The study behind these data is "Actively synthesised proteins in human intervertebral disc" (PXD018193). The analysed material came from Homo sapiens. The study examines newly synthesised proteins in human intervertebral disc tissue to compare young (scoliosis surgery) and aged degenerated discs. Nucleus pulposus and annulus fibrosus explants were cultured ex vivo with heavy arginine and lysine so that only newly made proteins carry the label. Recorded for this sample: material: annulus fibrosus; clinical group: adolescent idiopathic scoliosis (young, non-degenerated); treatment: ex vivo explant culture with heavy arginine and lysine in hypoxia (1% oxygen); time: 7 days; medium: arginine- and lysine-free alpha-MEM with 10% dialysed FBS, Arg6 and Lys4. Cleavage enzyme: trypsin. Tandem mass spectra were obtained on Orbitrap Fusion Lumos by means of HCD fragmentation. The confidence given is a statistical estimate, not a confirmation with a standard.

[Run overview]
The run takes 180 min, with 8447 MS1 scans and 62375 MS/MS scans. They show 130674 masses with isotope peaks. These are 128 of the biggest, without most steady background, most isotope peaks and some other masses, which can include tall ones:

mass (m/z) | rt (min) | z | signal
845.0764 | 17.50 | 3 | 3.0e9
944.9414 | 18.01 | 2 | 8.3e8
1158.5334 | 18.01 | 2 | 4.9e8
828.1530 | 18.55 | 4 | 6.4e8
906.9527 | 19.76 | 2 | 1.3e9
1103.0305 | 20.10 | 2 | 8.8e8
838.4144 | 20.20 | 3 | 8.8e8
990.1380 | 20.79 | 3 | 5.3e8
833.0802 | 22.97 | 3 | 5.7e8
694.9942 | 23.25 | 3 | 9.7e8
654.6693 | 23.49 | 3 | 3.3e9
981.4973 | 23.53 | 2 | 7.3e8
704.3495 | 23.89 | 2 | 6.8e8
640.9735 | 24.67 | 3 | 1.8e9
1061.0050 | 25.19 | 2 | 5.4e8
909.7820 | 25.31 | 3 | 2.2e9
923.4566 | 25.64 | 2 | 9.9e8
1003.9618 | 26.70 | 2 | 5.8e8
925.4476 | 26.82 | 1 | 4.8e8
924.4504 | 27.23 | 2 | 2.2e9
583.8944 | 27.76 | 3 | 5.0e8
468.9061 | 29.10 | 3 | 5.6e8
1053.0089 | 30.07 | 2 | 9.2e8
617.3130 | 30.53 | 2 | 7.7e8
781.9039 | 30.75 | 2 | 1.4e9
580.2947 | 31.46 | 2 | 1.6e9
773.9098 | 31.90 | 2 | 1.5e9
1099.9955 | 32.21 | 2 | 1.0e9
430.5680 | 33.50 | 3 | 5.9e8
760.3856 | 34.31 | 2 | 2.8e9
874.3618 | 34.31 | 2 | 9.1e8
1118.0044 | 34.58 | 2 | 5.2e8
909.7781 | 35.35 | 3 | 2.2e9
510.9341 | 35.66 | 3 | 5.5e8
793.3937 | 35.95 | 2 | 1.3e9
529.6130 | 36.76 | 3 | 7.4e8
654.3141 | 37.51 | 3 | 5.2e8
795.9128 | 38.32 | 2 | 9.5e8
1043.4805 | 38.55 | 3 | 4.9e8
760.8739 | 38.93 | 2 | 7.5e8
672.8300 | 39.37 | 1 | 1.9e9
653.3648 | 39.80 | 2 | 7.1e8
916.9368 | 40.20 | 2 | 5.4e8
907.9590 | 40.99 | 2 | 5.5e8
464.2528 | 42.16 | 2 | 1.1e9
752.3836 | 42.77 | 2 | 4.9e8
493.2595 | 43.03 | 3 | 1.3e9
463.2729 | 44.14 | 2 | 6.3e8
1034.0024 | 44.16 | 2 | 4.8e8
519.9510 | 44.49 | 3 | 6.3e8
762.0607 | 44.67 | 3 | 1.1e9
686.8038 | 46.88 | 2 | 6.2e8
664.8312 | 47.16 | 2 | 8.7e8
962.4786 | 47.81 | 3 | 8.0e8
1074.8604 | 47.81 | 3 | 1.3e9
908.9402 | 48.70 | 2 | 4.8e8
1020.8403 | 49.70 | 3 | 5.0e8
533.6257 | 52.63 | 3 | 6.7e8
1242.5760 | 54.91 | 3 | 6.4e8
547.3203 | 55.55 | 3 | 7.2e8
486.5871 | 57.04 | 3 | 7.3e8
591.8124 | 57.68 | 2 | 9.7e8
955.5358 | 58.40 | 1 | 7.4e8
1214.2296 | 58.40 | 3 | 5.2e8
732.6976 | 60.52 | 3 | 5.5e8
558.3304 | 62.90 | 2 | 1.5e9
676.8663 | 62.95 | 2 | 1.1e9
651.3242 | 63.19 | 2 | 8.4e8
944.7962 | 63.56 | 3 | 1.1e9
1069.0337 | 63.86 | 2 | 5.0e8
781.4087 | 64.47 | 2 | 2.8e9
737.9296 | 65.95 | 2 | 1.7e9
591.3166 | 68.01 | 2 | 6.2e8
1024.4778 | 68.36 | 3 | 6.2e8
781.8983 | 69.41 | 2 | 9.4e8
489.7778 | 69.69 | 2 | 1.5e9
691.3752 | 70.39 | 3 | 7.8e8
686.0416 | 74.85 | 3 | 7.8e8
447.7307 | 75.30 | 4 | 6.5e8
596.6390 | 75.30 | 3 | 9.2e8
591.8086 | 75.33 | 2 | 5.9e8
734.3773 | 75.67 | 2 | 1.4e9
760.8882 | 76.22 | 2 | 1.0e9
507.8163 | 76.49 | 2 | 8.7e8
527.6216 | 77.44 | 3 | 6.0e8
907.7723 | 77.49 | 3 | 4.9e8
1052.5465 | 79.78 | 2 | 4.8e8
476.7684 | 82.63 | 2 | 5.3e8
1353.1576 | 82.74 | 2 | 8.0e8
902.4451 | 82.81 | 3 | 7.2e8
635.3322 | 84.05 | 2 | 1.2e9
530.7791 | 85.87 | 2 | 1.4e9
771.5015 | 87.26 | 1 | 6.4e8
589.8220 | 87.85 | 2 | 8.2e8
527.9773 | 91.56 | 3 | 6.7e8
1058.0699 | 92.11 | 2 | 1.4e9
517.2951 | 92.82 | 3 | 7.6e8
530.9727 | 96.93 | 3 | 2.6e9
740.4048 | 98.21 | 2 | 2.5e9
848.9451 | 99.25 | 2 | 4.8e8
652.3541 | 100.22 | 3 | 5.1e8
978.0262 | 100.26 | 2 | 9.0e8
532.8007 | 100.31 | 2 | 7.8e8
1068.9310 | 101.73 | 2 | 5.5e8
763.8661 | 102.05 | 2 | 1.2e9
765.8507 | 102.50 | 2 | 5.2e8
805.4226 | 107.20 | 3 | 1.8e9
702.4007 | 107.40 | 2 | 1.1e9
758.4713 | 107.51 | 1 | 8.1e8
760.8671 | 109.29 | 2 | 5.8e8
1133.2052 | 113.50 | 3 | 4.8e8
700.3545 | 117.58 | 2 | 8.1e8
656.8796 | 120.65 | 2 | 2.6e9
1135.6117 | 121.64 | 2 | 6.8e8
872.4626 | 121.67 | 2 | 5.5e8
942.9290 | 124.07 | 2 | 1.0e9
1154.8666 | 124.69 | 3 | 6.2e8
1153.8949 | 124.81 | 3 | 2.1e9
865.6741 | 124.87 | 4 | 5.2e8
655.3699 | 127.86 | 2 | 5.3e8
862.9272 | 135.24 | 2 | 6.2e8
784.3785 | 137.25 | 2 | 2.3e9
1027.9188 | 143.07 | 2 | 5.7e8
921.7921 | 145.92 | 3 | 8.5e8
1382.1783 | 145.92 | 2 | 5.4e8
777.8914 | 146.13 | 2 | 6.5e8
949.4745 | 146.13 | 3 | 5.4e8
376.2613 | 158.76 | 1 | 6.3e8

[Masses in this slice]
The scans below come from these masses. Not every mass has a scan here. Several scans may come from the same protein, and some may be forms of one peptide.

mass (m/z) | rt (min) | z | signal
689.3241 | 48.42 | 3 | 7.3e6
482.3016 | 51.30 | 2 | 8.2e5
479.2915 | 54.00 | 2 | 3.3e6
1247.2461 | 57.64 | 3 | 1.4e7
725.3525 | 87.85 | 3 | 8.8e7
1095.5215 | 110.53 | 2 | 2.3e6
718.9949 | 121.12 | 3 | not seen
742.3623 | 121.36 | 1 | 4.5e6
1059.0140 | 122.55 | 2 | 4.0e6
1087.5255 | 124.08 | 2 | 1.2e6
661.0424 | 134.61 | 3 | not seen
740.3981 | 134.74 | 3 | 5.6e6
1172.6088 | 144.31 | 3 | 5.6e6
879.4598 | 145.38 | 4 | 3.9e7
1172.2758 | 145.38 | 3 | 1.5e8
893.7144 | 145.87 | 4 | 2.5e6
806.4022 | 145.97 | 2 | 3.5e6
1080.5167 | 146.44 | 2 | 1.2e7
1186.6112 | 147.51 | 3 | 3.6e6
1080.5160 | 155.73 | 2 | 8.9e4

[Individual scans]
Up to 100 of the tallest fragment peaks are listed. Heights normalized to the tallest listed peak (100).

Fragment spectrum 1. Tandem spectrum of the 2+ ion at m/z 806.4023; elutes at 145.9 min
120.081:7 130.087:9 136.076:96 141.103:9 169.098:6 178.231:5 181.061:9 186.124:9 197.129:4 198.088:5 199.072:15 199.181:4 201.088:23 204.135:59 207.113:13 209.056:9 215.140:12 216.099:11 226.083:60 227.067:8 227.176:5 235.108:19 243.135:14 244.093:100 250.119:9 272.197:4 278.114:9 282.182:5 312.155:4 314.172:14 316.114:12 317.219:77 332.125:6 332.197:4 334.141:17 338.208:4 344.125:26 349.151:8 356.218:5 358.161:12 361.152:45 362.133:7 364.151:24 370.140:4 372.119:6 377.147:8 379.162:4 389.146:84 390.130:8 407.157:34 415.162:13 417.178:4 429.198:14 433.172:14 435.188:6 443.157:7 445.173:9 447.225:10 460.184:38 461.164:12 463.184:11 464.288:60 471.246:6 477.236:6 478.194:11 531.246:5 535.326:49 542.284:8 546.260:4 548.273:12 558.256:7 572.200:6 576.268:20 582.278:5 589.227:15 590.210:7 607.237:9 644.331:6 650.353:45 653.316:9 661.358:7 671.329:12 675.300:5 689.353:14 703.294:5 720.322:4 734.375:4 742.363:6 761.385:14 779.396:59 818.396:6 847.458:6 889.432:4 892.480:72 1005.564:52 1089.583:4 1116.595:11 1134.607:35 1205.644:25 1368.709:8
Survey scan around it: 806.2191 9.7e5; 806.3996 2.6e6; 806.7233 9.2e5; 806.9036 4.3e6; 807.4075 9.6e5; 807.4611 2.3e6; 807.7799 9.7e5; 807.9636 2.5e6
Ranked matches: no reliable match

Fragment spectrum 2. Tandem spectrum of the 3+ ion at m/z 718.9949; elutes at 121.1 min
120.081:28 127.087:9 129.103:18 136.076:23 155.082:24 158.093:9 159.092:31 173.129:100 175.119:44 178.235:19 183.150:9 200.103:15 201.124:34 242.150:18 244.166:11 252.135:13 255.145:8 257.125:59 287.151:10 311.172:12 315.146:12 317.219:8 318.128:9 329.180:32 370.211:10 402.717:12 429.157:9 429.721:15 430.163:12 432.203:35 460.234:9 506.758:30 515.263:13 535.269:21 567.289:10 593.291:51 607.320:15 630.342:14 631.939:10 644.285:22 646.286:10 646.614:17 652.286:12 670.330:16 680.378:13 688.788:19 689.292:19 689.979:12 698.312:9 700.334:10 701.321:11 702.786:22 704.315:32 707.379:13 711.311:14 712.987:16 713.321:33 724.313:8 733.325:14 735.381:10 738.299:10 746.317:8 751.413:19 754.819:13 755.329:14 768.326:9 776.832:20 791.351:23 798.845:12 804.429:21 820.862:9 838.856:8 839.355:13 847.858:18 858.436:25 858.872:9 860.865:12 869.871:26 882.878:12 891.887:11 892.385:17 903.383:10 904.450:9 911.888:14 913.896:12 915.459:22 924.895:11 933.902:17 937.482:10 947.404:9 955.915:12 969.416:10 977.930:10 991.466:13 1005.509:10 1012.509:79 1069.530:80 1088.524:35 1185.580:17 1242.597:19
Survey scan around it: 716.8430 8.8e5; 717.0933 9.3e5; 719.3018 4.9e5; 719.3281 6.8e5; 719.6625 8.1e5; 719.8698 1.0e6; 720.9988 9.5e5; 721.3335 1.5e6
Ranked matches: no confident match

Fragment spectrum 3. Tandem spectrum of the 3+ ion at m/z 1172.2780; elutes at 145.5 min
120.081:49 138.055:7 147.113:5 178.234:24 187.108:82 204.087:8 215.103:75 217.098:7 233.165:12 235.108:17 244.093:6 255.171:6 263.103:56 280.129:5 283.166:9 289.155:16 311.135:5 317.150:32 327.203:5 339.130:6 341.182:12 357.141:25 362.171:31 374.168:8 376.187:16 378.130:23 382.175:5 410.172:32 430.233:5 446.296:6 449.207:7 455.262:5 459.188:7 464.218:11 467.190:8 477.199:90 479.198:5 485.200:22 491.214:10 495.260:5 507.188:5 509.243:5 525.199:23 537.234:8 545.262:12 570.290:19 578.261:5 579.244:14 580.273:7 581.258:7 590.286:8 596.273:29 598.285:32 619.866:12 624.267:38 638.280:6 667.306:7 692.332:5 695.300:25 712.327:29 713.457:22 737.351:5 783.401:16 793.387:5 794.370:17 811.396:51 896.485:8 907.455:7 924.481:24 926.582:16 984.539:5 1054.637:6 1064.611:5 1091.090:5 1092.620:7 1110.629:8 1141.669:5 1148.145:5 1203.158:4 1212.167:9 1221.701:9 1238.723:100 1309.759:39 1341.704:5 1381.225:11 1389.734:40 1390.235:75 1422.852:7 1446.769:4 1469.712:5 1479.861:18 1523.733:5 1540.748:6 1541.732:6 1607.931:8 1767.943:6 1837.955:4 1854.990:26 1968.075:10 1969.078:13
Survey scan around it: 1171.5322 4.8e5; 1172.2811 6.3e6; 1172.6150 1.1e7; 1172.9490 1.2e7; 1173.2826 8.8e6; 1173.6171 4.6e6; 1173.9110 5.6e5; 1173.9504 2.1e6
Ranked matches:
  DVFDFIPGSDQLNVISC[Carbamidomethyl]QGLAPSQGRPGLSLVK: confident
Protein: Collagen alpha-1(VI) chain (COL6A1, P12109)
Labelled peaks:
mz,ion
120.08,imm. F
147.11,y1
187.11,a2
215.10,b2
235.11,internal FD-CO
244.09,internal DQ
263.10,internal FD
327.20,internal LNV
357.14,internal PGSD
362.17,b3
376.19,internal DFI
410.17,internal FDF
446.30,y4
449.21,a4
455.26,internal QLNV
459.19,b4-H2O
477.20,b4
485.20,internal PGSDQ
509.24,internal VFDF
596.27,a5
598.29,internal PGSDQL
619.87,y12 2+
624.27,b5
713.46,y7
737.35,b6
926.58,y9
984.54,y19 2+
1054.64,y10
1091.09,y21 2+
1141.67,y11
1203.16,y23-NH3 2+
1221.70,y12-NH3
1238.72,y12
1309.76,y13
1381.23,y27-NH3 2+
1389.73,y27 2+
1390.24,y27 2+ isotope
1422.85,y14
1469.71,b28-H2O 2+
1479.86,y15
1607.93,y16
1767.94,y17
1837.96,y18-NH3
1854.99,y18
1968.08,y19
1969.08,y19 isotope

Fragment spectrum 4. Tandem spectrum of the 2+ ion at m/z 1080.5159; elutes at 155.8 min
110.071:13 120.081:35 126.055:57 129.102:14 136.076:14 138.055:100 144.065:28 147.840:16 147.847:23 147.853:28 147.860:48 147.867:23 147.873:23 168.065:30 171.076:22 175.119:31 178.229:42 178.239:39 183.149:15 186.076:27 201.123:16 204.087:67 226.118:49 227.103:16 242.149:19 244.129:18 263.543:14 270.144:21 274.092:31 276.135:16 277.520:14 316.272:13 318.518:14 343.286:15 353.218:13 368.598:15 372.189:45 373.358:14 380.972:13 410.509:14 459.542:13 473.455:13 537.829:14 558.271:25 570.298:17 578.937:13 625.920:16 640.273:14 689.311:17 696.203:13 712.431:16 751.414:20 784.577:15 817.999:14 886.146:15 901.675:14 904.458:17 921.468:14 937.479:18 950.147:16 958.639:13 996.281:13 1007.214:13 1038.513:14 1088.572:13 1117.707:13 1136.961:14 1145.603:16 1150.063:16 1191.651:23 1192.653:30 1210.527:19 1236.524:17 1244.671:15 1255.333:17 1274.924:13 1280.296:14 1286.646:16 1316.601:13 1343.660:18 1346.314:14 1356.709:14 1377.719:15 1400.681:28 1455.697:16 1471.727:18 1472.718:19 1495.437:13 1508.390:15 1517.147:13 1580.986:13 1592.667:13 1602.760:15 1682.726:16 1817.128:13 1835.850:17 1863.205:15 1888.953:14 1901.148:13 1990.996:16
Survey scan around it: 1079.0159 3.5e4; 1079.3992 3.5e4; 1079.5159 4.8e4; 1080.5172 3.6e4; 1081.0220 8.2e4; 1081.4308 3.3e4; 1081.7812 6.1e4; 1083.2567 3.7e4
Ranked matches:
  [Carbamyl]-SLQWMAGGTFTGEALQYTR: probable
Protein: Collagen alpha-1(VI) chain (COL6A1, P12109)
Labelled peaks:
mz,ion
120.08,imm. F
136.08,imm. Y
175.12,y1
226.12,b2-H2O
244.13,b2
372.19,b3
558.27,b4
689.31,b5
751.41,y6
937.48,y8
1038.51,y9
1286.65,y11
1343.66,y12
1400.68,y13
1471.73,y14
1472.72,y14 isotope
1602.76,y15

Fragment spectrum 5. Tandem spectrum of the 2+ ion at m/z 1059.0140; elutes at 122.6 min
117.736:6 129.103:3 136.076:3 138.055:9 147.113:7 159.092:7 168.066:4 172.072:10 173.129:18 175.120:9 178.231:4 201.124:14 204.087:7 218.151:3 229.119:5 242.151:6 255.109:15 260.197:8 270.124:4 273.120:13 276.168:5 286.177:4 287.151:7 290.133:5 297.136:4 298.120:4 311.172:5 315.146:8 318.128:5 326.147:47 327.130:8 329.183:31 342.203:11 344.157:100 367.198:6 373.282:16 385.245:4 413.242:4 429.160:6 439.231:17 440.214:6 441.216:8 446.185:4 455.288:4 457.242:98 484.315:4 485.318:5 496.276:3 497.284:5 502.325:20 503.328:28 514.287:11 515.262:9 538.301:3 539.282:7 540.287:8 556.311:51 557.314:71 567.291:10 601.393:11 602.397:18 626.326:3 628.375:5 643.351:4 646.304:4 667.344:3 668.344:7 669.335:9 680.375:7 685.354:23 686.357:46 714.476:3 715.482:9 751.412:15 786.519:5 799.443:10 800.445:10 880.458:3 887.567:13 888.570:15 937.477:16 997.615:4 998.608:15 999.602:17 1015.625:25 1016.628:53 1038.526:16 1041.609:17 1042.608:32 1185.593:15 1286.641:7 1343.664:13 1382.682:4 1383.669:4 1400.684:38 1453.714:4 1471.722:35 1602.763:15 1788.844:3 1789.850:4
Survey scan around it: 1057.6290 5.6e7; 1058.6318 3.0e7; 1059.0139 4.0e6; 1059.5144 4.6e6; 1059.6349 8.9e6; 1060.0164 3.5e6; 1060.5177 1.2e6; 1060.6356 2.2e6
Compared with scan 4, the neutral mass is about 43.00 Da lighter. Shared peaks include that scan's y6, y8, y9, y11, y12, y13, y14 and y15. Moved by the same mass: scan 4's b2 to 201.12, b3 to 329.18, b4 to 515.26, b5 to 646.30.
Ranked matches:
  SLQWMAGGTFTGEALQYTR: confident
Protein: Collagen alpha-1(VI) chain (COL6A1, P12109)
Labelled peaks:
mz,ion
136.08,imm. Y
159.09,imm. W
173.13,a2
175.12,y1
201.12,b2
276.17,y2
311.17,b3-H2O
329.18,b3
439.23,y3
446.19,internal QWM
515.26,b4
567.29,y4
646.30,b5
680.38,y5
751.41,y6
880.46,y7
937.48,y8
1038.53,y9
1185.59,y10
1286.64,y11
1343.66,y12
1382.68,y13-H2O
1383.67,y13-NH3
1400.68,y13
1453.71,y14-H2O
1471.72,y14
1602.76,y15
1788.84,y16
1789.85,y16 isotope

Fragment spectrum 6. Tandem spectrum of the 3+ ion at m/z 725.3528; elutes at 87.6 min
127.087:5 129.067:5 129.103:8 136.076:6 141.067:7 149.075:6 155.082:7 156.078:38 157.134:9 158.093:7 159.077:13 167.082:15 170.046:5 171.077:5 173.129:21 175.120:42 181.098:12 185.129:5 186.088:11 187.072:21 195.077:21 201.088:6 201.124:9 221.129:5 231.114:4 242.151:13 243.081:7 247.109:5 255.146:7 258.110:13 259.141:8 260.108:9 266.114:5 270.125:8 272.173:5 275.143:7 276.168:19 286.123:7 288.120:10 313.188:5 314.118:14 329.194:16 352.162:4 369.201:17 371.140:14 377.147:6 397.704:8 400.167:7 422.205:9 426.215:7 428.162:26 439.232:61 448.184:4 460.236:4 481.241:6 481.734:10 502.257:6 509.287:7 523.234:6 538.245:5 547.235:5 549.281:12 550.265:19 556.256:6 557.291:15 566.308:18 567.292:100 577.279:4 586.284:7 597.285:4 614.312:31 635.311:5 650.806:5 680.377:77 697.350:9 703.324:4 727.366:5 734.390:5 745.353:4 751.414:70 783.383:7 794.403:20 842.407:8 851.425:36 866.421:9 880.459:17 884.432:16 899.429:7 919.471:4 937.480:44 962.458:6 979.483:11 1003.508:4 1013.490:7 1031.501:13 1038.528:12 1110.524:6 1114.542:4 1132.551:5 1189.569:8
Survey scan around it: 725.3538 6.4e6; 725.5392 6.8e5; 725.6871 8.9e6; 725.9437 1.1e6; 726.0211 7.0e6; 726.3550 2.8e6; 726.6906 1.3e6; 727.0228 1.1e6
Ranked matches:
  SLQWM[Carbamidomethyl]AGGTFTGEALQYTR: unlikely
  [Carbamidomethyl]-SLQWMAGGTFTGEALQYTR: unlikely
Positional isomers that this scan does not fully resolve.
Protein: Collagen alpha-1(VI) chain (COL6A1, P12109), if the peptide is right
Labelled peaks for the leading candidate:
mz,ion
129.07,internal AG
136.08,imm. Y
141.07,internal GT-H2O
157.13,internal AL-CO
158.09,y1-NH3
159.08,internal GT
173.13,a2
175.12,y1
185.13,internal AL
186.09,internal AGG
187.07,internal GE
201.09,internal EA
201.12,b2
242.15,internal LQ
258.11,internal GEA
259.14,y2-NH3
260.11,internal M[Carbamidomethyl]A
275.14,y4-H2O 2+
276.17,y2
288.12,internal TGE
313.19,internal ALQ
422.21,y3-NH3
439.23,y3
460.24,y8-H2O 2+
549.28,y4-H2O
550.27,y4-NH3
567.29,y4
635.31,y11-NH3 2+
680.38,y5
703.32,b5
727.37,y14-H2O 2+
734.39,y6-NH3
751.41,y6
880.46,y7
919.47,y8-H2O
937.48,y8
1038.53,y9

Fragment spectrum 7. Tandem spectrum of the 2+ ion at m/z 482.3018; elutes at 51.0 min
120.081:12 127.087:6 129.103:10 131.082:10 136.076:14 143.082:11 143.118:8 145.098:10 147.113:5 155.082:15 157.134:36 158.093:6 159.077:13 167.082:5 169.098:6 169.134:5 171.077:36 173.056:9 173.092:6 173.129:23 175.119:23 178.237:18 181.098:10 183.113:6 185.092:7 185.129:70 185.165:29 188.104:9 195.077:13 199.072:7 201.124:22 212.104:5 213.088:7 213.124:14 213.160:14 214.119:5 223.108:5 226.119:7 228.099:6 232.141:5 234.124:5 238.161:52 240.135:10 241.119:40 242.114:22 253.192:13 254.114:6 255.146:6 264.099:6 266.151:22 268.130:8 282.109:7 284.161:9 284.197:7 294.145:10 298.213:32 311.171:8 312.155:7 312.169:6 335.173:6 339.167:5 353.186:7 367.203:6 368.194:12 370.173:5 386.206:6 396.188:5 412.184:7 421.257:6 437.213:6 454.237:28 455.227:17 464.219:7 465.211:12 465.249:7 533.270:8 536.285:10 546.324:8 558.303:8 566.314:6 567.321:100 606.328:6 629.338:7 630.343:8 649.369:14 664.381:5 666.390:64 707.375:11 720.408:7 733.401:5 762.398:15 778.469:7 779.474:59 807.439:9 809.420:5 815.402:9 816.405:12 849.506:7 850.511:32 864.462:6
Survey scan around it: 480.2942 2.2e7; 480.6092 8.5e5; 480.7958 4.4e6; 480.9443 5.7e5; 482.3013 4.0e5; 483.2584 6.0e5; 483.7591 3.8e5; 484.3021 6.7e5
Ranked matches:
  IALVITDGR[Label:13C(6)]: confident
Protein: Collagen alpha-1(VI) chain (COL6A1, P12109)
Labelled peaks:
mz,ion
157.13,a2
185.13,b2
238.16,y2
284.16,y5 2+
284.20,internal ALV
298.21,b3
353.19,y3
437.21,y4-NH3
454.24,y4
567.32,y5
649.37,y6-NH3
666.39,y6
779.47,y7
850.51,y8

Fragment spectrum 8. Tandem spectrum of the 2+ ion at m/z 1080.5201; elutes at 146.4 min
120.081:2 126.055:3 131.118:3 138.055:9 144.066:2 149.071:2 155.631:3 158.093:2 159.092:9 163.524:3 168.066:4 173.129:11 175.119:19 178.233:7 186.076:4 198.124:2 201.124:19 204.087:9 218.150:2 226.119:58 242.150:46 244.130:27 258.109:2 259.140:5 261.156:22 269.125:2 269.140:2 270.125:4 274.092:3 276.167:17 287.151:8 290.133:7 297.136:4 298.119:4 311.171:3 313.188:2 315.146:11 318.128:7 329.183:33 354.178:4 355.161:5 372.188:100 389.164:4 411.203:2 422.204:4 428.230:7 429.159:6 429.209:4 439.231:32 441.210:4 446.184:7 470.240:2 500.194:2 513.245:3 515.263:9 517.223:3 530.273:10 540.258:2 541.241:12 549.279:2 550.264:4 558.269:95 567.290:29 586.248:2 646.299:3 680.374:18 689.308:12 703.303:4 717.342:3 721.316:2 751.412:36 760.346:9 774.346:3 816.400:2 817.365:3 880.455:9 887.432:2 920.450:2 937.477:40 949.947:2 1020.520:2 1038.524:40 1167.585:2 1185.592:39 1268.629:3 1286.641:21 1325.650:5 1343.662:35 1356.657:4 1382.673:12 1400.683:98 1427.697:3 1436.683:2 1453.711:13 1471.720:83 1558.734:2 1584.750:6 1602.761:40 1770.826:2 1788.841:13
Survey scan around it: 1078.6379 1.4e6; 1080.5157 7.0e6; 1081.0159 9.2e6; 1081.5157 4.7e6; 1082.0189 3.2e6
The same precursor as scan 4, but 9 min earlier. The peaks in common include scan 4's y6, y8, y9, y11, y12, y13, y14 and y15.
Ranked matches:
  [Carbamyl]-SLQWMAGGTFTGEALQYTR: probable
Protein: Collagen alpha-1(VI) chain (COL6A1, P12109)
Labelled peaks:
mz,ion
120.08,imm. F
158.09,y1-NH3
159.09,imm. W
175.12,y1
226.12,b2-H2O
242.15,internal LQ
244.13,b2
258.11,internal GEA
259.14,y2-NH3
276.17,y2
287.15,internal QW-CO
290.13,internal WM-CO
313.19,internal ALQ
315.15,internal QW
318.13,internal WM
354.18,b3-H2O
355.16,b3-NH3
372.19,b3
389.16,internal WMA
422.20,y3-NH3
428.23,internal LQW
439.23,y3
446.18,internal QWM
517.22,internal QWMA
530.27,a4
540.26,b4-H2O
541.24,b4-NH3
549.28,y4-H2O
550.26,y4-NH3
558.27,b4
567.29,y4
680.37,y5
689.31,b5
751.41,y6
760.35,b6
817.37,b7
880.46,y7
920.45,y8-NH3
937.48,y8
949.95,y17-H2O 2+
1020.52,y9-H2O
1038.52,y9
1167.59,y10-H2O
1185.59,y10
1268.63,y11-H2O
1286.64,y11
1325.65,y12-H2O
1343.66,y12
1382.67,y13-H2O
1400.68,y13
1453.71,y14-H2O
1471.72,y14
1584.75,y15-H2O
1602.76,y15
1770.83,y16-H2O
1788.84,y16

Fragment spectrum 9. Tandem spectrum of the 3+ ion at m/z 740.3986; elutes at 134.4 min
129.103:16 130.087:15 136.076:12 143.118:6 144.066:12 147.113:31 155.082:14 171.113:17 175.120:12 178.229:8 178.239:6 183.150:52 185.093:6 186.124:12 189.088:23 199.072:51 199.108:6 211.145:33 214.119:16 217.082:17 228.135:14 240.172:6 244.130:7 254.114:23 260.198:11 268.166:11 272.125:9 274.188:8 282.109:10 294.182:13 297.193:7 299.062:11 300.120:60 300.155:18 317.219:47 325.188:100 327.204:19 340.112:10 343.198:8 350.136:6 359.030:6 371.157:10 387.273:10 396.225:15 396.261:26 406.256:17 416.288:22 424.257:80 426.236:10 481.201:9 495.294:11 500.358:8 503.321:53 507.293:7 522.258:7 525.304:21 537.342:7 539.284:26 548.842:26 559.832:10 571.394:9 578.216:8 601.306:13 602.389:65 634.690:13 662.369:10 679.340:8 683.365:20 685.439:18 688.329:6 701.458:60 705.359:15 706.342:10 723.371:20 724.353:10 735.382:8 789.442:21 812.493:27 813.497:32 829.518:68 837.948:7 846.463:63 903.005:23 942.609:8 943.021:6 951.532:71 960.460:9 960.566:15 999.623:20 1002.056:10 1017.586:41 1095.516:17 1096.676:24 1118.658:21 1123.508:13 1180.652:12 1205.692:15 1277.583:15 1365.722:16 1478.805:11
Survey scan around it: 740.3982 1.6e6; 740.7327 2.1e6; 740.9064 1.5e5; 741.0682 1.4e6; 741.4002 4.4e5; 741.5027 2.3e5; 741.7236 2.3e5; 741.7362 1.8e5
Ranked matches: none found

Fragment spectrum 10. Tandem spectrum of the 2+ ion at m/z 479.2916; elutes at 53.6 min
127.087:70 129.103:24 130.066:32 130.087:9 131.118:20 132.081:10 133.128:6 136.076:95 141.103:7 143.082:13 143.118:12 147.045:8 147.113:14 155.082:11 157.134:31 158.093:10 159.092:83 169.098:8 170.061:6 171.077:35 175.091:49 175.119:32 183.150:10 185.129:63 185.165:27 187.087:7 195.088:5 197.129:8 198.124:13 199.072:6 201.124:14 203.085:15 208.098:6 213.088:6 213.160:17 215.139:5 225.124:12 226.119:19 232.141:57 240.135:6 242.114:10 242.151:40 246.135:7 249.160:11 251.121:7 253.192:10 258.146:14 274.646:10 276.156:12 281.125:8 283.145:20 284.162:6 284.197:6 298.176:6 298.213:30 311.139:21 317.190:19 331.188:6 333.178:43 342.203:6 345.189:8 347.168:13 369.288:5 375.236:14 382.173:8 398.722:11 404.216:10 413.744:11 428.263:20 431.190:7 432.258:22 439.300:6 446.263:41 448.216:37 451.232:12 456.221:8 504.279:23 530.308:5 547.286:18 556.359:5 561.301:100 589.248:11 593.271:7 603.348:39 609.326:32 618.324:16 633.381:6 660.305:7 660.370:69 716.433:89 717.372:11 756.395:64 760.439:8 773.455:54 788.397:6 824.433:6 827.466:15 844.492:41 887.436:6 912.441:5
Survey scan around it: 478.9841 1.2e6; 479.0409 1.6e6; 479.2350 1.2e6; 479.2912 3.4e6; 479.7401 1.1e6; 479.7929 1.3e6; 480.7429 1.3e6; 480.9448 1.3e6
Compared with scan 7, the neutral mass is about 6.02 Da lighter. Recurring here: scan 7's b2 and b3. Moved by the same mass: scan 7's y2 to 232.14, y3 to 347.17, y4 to 448.22, y5 to 561.30, y6 to 660.37.
Ranked matches:
  IALVITDGR: confident
Protein: Collagen alpha-1(VI) chain (COL6A1, P12109)
Labelled peaks:
mz,ion
157.13,a2
158.09,y1-NH3
175.12,y1
185.13,b2
232.14,y2
284.20,internal ALV
298.21,b3
347.17,y3
413.74,y8-H2O 2+
431.19,y4-NH3
448.22,y4
561.30,y5
660.37,y6
773.46,y7
827.47,y8-NH3
844.49,y8

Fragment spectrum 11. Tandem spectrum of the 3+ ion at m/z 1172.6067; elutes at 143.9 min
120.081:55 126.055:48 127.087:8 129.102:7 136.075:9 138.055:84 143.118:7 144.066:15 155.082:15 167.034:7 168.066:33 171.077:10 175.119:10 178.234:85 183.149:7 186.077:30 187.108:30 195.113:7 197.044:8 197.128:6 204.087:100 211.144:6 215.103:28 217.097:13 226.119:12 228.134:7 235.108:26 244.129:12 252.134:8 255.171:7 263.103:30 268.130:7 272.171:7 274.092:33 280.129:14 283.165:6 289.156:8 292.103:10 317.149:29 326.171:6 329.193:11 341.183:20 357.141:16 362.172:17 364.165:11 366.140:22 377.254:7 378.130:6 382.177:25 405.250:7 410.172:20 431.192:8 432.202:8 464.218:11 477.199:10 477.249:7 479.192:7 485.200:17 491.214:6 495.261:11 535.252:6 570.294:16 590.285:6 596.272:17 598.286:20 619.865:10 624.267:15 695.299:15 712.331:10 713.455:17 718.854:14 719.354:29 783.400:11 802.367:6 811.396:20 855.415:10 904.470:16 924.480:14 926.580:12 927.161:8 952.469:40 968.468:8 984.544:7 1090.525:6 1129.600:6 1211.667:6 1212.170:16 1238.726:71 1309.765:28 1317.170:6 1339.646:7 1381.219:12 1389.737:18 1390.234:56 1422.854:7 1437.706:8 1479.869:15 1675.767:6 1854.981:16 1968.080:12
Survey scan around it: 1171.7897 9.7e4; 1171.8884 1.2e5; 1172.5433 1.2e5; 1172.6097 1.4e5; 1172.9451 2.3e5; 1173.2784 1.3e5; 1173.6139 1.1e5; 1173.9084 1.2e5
Ranked matches:
  DVFDFIPGSDQLNVISC[Carbamidomethyl]QGLAPSQGRPGLSLVK isolated at M+1: possible
  DVFDFIPGSDQLN[Deamidated]VISC[Carbamidomethyl]QGLAPSQGRPGLSLVK: unlikely
  DVFDFIPGSDQ[Deamidated]LNVISC[Carbamidomethyl]QGLAPSQGRPGLSLVK: unlikely
Protein: Collagen alpha-1(VI) chain (COL6A1, P12109)
Labelled peaks for the leading candidate:
mz,ion
120.08,imm. F
129.10,y1-H2O
187.11,a2
215.10,b2
357.14,internal PGSD
362.17,b3
410.17,internal FDF
477.20,b4
485.20,internal PGSDQ
596.27,a5
598.29,internal PGSDQL
619.87,y12 2+
624.27,b5
713.46,y7
926.58,y9
984.54,y19 2+
1211.67,y23 2+
1212.17,y23 2+ isotope
1238.73,y12
1309.77,y13
1381.22,y27-NH3 2+
1389.74,y27 2+
1390.23,y27 2+ isotope
1422.85,y14
1479.87,y15
1854.98,y18
1968.08,y19

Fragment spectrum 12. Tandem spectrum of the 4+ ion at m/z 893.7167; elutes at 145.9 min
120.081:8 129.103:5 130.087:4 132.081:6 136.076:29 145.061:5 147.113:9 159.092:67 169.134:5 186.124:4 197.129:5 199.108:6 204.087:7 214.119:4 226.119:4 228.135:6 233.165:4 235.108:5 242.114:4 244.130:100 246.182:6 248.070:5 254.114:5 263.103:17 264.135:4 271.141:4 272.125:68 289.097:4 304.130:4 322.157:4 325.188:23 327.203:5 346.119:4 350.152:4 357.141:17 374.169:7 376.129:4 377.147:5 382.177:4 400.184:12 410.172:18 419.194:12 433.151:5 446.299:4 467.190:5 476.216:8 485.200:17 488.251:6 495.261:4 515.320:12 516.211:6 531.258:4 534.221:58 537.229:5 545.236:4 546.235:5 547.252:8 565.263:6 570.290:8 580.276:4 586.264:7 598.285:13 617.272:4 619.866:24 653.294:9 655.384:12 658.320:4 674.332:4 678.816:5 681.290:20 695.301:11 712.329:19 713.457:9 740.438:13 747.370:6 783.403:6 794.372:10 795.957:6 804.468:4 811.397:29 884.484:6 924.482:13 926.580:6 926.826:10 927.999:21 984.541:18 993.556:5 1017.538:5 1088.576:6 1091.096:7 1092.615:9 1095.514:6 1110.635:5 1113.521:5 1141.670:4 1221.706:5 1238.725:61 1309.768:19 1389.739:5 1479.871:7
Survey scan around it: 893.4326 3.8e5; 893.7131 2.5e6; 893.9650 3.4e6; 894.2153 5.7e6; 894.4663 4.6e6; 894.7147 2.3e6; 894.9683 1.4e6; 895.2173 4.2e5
Relative to scan 3, the neutral mass is about 57.03 Da heavier. Shared peaks include that scan's y11, y12, y12 2+, y13, y15, y19 2+, y21 2+ and y27 2+. Moved by the same mass: scan 3's b2 to 272.13, b3 to 419.19, b4 to 534.22, b5 to 681.29, b6 to 794.37.
Ranked matches:
  [Carbamidomethyl]-DVFDFIPGSDQLNVISC[Carbamidomethyl]QGLAPSQGRPGLSLVK: likely
Protein: Collagen alpha-1(VI) chain (COL6A1, P12109), if the peptide is right
Labelled peaks:
mz,ion
120.08,imm. F
129.10,y1-H2O
130.09,y1-NH3
145.06,a1
147.11,y1
186.12,internal NV-CO
214.12,internal NV
228.14,internal LN
235.11,internal FD-CO
242.11,internal PGS
244.13,a2
246.18,y2
248.07,internal SC[Carbamidomethyl]
254.11,b2-H2O
263.10,internal FD
272.13,b2
289.10,internal C[Carbamidomethyl]Q
327.20,internal LNV
346.12,internal C[Carbamidomethyl]QG
357.14,internal PGSD
376.13,internal SC[Carbamidomethyl]Q
410.17,internal FDF
419.19,b3
433.15,internal SC[Carbamidomethyl]QG
446.30,y4
485.20,internal PGSDQ
516.21,b4-H2O
534.22,b4
598.29,internal PGSDQL
619.87,y12 2+
653.29,a5
655.38,y13 2+
681.29,b5
713.46,y7
740.44,y15 2+
794.37,b6
795.96,y16-NH3 2+
804.47,y16 2+
884.48,y17 2+
926.58,y9
926.83,y27 3+
928.00,y18 2+
984.54,y19 2+
1091.10,y21 2+
1141.67,y11
1221.71,y12-NH3
1238.73,y12
1309.77,y13
1389.74,y27 2+
1479.87,y15

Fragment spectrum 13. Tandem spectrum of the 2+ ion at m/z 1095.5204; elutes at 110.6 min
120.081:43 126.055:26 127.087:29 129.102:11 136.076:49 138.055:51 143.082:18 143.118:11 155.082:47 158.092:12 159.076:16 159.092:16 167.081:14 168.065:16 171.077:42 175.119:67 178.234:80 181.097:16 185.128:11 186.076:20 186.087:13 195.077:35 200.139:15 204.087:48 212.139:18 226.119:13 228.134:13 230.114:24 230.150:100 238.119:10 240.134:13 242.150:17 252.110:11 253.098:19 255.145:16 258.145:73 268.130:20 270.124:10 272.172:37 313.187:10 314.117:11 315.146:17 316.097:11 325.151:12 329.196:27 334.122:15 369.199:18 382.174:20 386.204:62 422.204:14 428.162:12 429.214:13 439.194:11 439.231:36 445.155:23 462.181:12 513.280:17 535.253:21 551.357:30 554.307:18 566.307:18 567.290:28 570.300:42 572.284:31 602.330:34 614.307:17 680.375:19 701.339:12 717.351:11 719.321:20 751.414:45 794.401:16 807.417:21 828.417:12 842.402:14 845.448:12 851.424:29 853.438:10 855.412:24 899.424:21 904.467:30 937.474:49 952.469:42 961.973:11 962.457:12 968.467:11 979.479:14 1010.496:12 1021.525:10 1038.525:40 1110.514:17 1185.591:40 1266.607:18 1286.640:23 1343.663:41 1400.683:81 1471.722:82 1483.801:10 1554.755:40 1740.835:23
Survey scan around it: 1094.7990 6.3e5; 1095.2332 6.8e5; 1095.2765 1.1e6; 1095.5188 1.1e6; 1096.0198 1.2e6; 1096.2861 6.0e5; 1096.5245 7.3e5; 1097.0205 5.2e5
Relative to scan 5, the neutral mass is about 73.01 Da heavier. Shared peaks include scan 5's y6, y8, y9, y10, y11, y12, y13 and y14. Shifted by that mass: that scan's b5 to 719.32.
Ranked matches:
  [Carbamidomethyl]-SLQWM[Oxidation]AGGTFTGEALQYTR: likely
Protein: Collagen alpha-1(VI) chain (COL6A1, P12109), if the peptide is right
Labelled peaks:
mz,ion
120.08,imm. F
136.08,imm. Y
158.09,y1-NH3
159.09,imm. W
175.12,y1
186.09,internal AGG
230.15,a2
240.13,b2-H2O
258.15,b2
313.19,internal ALQ
386.20,b3
422.20,y3-NH3
439.23,y3
462.18,internal QWM[Oxidation]
567.29,y4
572.28,b4
680.38,y5
719.32,b5
751.41,y6
937.47,y8
1038.53,y9
1185.59,y10
1286.64,y11
1343.66,y12
1400.68,y13
1471.72,y14
1554.76,y15-CH4SO
1740.84,y16-CH4SO

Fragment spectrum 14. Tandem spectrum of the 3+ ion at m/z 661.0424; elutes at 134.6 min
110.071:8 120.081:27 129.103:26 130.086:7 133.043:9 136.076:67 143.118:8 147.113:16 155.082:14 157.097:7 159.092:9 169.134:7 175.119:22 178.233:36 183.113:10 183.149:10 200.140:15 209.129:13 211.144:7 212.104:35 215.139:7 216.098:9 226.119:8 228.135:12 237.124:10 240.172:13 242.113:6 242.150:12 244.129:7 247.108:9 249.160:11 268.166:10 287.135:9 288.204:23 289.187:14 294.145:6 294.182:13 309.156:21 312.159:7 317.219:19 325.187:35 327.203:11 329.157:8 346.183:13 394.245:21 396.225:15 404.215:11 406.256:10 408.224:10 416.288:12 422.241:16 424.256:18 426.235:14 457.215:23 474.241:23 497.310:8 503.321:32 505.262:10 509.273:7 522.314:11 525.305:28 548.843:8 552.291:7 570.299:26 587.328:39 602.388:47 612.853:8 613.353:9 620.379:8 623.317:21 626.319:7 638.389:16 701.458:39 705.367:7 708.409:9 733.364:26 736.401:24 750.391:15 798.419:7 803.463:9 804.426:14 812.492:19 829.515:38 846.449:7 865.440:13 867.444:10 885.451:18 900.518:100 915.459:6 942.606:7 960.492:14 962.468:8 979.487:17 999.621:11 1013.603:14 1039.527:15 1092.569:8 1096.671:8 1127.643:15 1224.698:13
Ranked matches:
  TPLNVLC[Carbamidomethyl]SPGIQVVSVGIK: confident
Protein: Collagen alpha-1(VI) chain (COL6A1, P12109)
Labelled peaks:
mz,ion
129.10,y1-H2O
130.09,y1-NH3
133.04,imm. C(cam)
147.11,y1
226.12,internal SVG-H2O
242.11,internal SPG
244.13,internal SVG
268.17,internal PGI
294.18,b3-H2O
317.22,y3
325.19,internal PLN
327.20,internal LNV
396.23,internal PGIQ
406.26,y8-H2O 2+
408.22,b4-H2O
416.29,y4
424.26,internal PLNV
426.24,b4
497.31,a5
503.32,y5
525.31,b5
548.84,y11 2+
602.39,y6
620.38,b6-H2O
638.39,b6
701.46,y7
798.42,b7
812.49,y8-NH3
829.52,y8
867.44,b8-H2O
885.45,b8
942.61,y9
999.62,y10
1039.53,b10
1096.67,y11

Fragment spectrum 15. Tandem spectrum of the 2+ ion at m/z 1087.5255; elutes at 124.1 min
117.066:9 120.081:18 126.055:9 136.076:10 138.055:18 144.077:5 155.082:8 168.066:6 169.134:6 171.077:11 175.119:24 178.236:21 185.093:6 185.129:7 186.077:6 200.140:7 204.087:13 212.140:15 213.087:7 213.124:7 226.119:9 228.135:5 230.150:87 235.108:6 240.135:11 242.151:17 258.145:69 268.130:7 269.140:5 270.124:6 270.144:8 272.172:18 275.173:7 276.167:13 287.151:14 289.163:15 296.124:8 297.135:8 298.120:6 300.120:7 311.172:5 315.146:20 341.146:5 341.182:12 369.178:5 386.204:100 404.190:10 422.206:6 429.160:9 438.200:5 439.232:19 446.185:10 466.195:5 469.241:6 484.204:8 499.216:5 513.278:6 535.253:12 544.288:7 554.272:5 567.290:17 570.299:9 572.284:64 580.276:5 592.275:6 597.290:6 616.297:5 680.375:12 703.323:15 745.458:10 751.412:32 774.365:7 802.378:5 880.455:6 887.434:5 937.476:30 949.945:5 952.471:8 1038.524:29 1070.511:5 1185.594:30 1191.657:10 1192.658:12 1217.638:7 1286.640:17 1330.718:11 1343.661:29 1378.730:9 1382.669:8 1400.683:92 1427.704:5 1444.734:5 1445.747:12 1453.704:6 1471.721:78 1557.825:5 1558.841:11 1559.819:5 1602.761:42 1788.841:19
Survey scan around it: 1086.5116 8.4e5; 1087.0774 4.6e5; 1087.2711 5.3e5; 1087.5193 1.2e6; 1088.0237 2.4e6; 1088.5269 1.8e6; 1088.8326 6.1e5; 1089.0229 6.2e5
Against scan 5, the neutral mass is about 57.02 Da heavier. Shared peaks include that scan's y9, y10, y11, y12, y13, y14, y15 and y16. Shifted by that mass: that scan's b2 to 258.15, b3 to 386.20, b4 to 572.28, b5 to 703.32.
Ranked matches:
  [Carbamidomethyl]-SLQWMAGGTFTGEALQYTR: likely
Protein: Collagen alpha-1(VI) chain (COL6A1, P12109), if the peptide is right
Labelled peaks:
mz,ion
117.07,a1
120.08,imm. F
136.08,imm. Y
175.12,y1
185.13,internal AL
230.15,a2
240.14,b2-H2O
242.15,internal LQ
258.15,b2
276.17,y2
287.15,internal QW-CO
315.15,internal QW
369.18,b3-NH3
386.20,b3
422.21,y3-NH3
439.23,y3
446.19,internal QWM
544.29,a4
554.27,b4-H2O
567.29,y4
572.28,b4
680.38,y5
703.32,b5
751.41,y6
774.37,b6
880.46,y7
937.48,y8
949.95,y17-H2O 2+
1038.52,y9
1185.59,y10
1286.64,y11
1343.66,y12
1382.67,y13-H2O
1400.68,y13
1453.70,y14-H2O
1471.72,y14
1602.76,y15
1788.84,y16

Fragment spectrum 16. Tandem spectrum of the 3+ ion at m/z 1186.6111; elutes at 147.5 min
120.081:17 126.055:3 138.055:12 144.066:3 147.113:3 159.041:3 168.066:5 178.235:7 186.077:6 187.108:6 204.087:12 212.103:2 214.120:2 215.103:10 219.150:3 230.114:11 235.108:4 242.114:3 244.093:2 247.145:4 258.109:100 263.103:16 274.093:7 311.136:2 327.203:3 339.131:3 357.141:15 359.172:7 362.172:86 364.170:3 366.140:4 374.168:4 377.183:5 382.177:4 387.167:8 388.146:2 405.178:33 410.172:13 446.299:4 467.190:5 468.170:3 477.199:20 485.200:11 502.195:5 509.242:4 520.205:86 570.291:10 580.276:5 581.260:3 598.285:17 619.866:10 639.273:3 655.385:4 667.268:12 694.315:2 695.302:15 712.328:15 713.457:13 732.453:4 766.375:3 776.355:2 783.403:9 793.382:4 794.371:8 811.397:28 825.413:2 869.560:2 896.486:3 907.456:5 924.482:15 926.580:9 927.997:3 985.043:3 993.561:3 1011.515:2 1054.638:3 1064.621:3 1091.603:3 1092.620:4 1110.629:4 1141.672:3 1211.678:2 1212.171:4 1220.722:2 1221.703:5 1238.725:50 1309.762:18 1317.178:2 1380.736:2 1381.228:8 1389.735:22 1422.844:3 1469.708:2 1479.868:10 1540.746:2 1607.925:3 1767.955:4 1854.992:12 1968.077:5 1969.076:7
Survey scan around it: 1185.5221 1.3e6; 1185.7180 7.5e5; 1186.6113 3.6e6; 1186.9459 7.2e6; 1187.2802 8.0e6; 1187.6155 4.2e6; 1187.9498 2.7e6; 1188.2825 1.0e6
Compared with scan 3, the neutral mass is about 43.00 Da heavier. The peaks in common include scan 3's y13, y14, y15, y16, y17, y18, y19 and y27 2+. Moved by the same mass: that scan's b2 to 258.11, b3 to 405.18, b4 to 520.21, b5 to 667.27.
Ranked matches:
  [Carbamyl]-DVFDFIPGSDQLNVISC[Carbamidomethyl]QGLAPSQGRPGLSLVK: probable
Protein: Collagen alpha-1(VI) chain (COL6A1, P12109)
Labelled peaks:
mz,ion
120.08,imm. F
147.11,y1
159.04,b1
214.12,internal NV
219.15,internal VF-CO
230.11,a2
235.11,internal FD-CO
242.11,internal PGS
244.09,internal DQ
247.15,internal VF
258.11,b2
263.10,internal FD
327.20,internal LNV
357.14,internal PGSD
362.17,internal VFD
377.18,a3
387.17,b3-H2O
388.15,internal GSDQ
405.18,b3
410.17,internal FDF
446.30,y4
485.20,internal PGSDQ
502.20,b4-H2O
509.24,internal VFDF
520.21,b4
598.29,internal PGSDQL
619.87,y12 2+
655.39,y13 2+
667.27,b5
713.46,y7
869.56,y8
926.58,y9
928.00,y18 2+
1054.64,y10
1141.67,y11
1211.68,y23 2+
1212.17,y23 2+ isotope
1220.72,y12-H2O
1221.70,y12-NH3
1238.73,y12
1309.76,y13
1380.74,y27-H2O 2+
1381.23,y27-NH3 2+
1389.74,y27 2+
1422.84,y14
1479.87,y15
1607.93,y16
1767.96,y17
1854.99,y18
1968.08,y19
1969.08,y19 isotope

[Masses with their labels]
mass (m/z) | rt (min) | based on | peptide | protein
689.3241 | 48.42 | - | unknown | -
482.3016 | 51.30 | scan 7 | IALVITDGR[Label:13C(6)] | COL6A1
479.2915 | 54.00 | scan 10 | IALVITDGR | COL6A1
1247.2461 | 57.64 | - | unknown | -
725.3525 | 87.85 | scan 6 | SLQWM[Carbamidomethyl]AGGTFTGEALQYTR (only a guess) | COL6A1, if the peptide is right
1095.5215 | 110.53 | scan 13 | [Carbamidomethyl]-SLQWM[Oxidation]AGGTFTGEALQYTR (uncertain) | COL6A1, if the peptide is right
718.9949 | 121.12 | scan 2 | unknown | -
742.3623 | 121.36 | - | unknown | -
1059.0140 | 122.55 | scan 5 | SLQWMAGGTFTGEALQYTR | COL6A1
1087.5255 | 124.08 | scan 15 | [Carbamidomethyl]-SLQWMAGGTFTGEALQYTR (uncertain) | COL6A1, if the peptide is right
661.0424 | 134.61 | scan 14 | TPLNVLC[Carbamidomethyl]SPGIQVVSVGIK | COL6A1
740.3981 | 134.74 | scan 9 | unknown | -
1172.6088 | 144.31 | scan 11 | DVFDFIPGSDQLNVISC[Carbamidomethyl]QGLAPSQGRPGLSLVK isolated at M+1 (modification uncertain) | COL6A1
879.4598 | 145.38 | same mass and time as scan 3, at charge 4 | DVFDFIPGSDQLNVISC[Carbamidomethyl]QGLAPSQGRPGLSLVK | COL6A1
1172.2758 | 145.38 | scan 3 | DVFDFIPGSDQLNVISC[Carbamidomethyl]QGLAPSQGRPGLSLVK | COL6A1
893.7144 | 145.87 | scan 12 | [Carbamidomethyl]-DVFDFIPGSDQLNVISC[Carbamidomethyl]QGLAPSQGRPGLSLVK (uncertain) | COL6A1, if the peptide is right
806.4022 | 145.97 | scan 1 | unknown | -
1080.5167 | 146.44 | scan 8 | [Carbamyl]-SLQWMAGGTFTGEALQYTR | COL6A1
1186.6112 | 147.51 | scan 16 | [Carbamyl]-DVFDFIPGSDQLNVISC[Carbamidomethyl]QGLAPSQGRPGLSLVK | COL6A1
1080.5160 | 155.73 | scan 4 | [Carbamyl]-SLQWMAGGTFTGEALQYTR | COL6A1

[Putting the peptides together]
- Scans 3, 4, 5, 7, 8, 10, 11, 14 and 16: 4 peptides of Collagen alpha-1(VI) chain (COL6A1, P12109). These scans cover residues 693-711, 723-731 and 739-790 of its 1028 residues. Scans 6, 12, 13 and 15 may belong here too.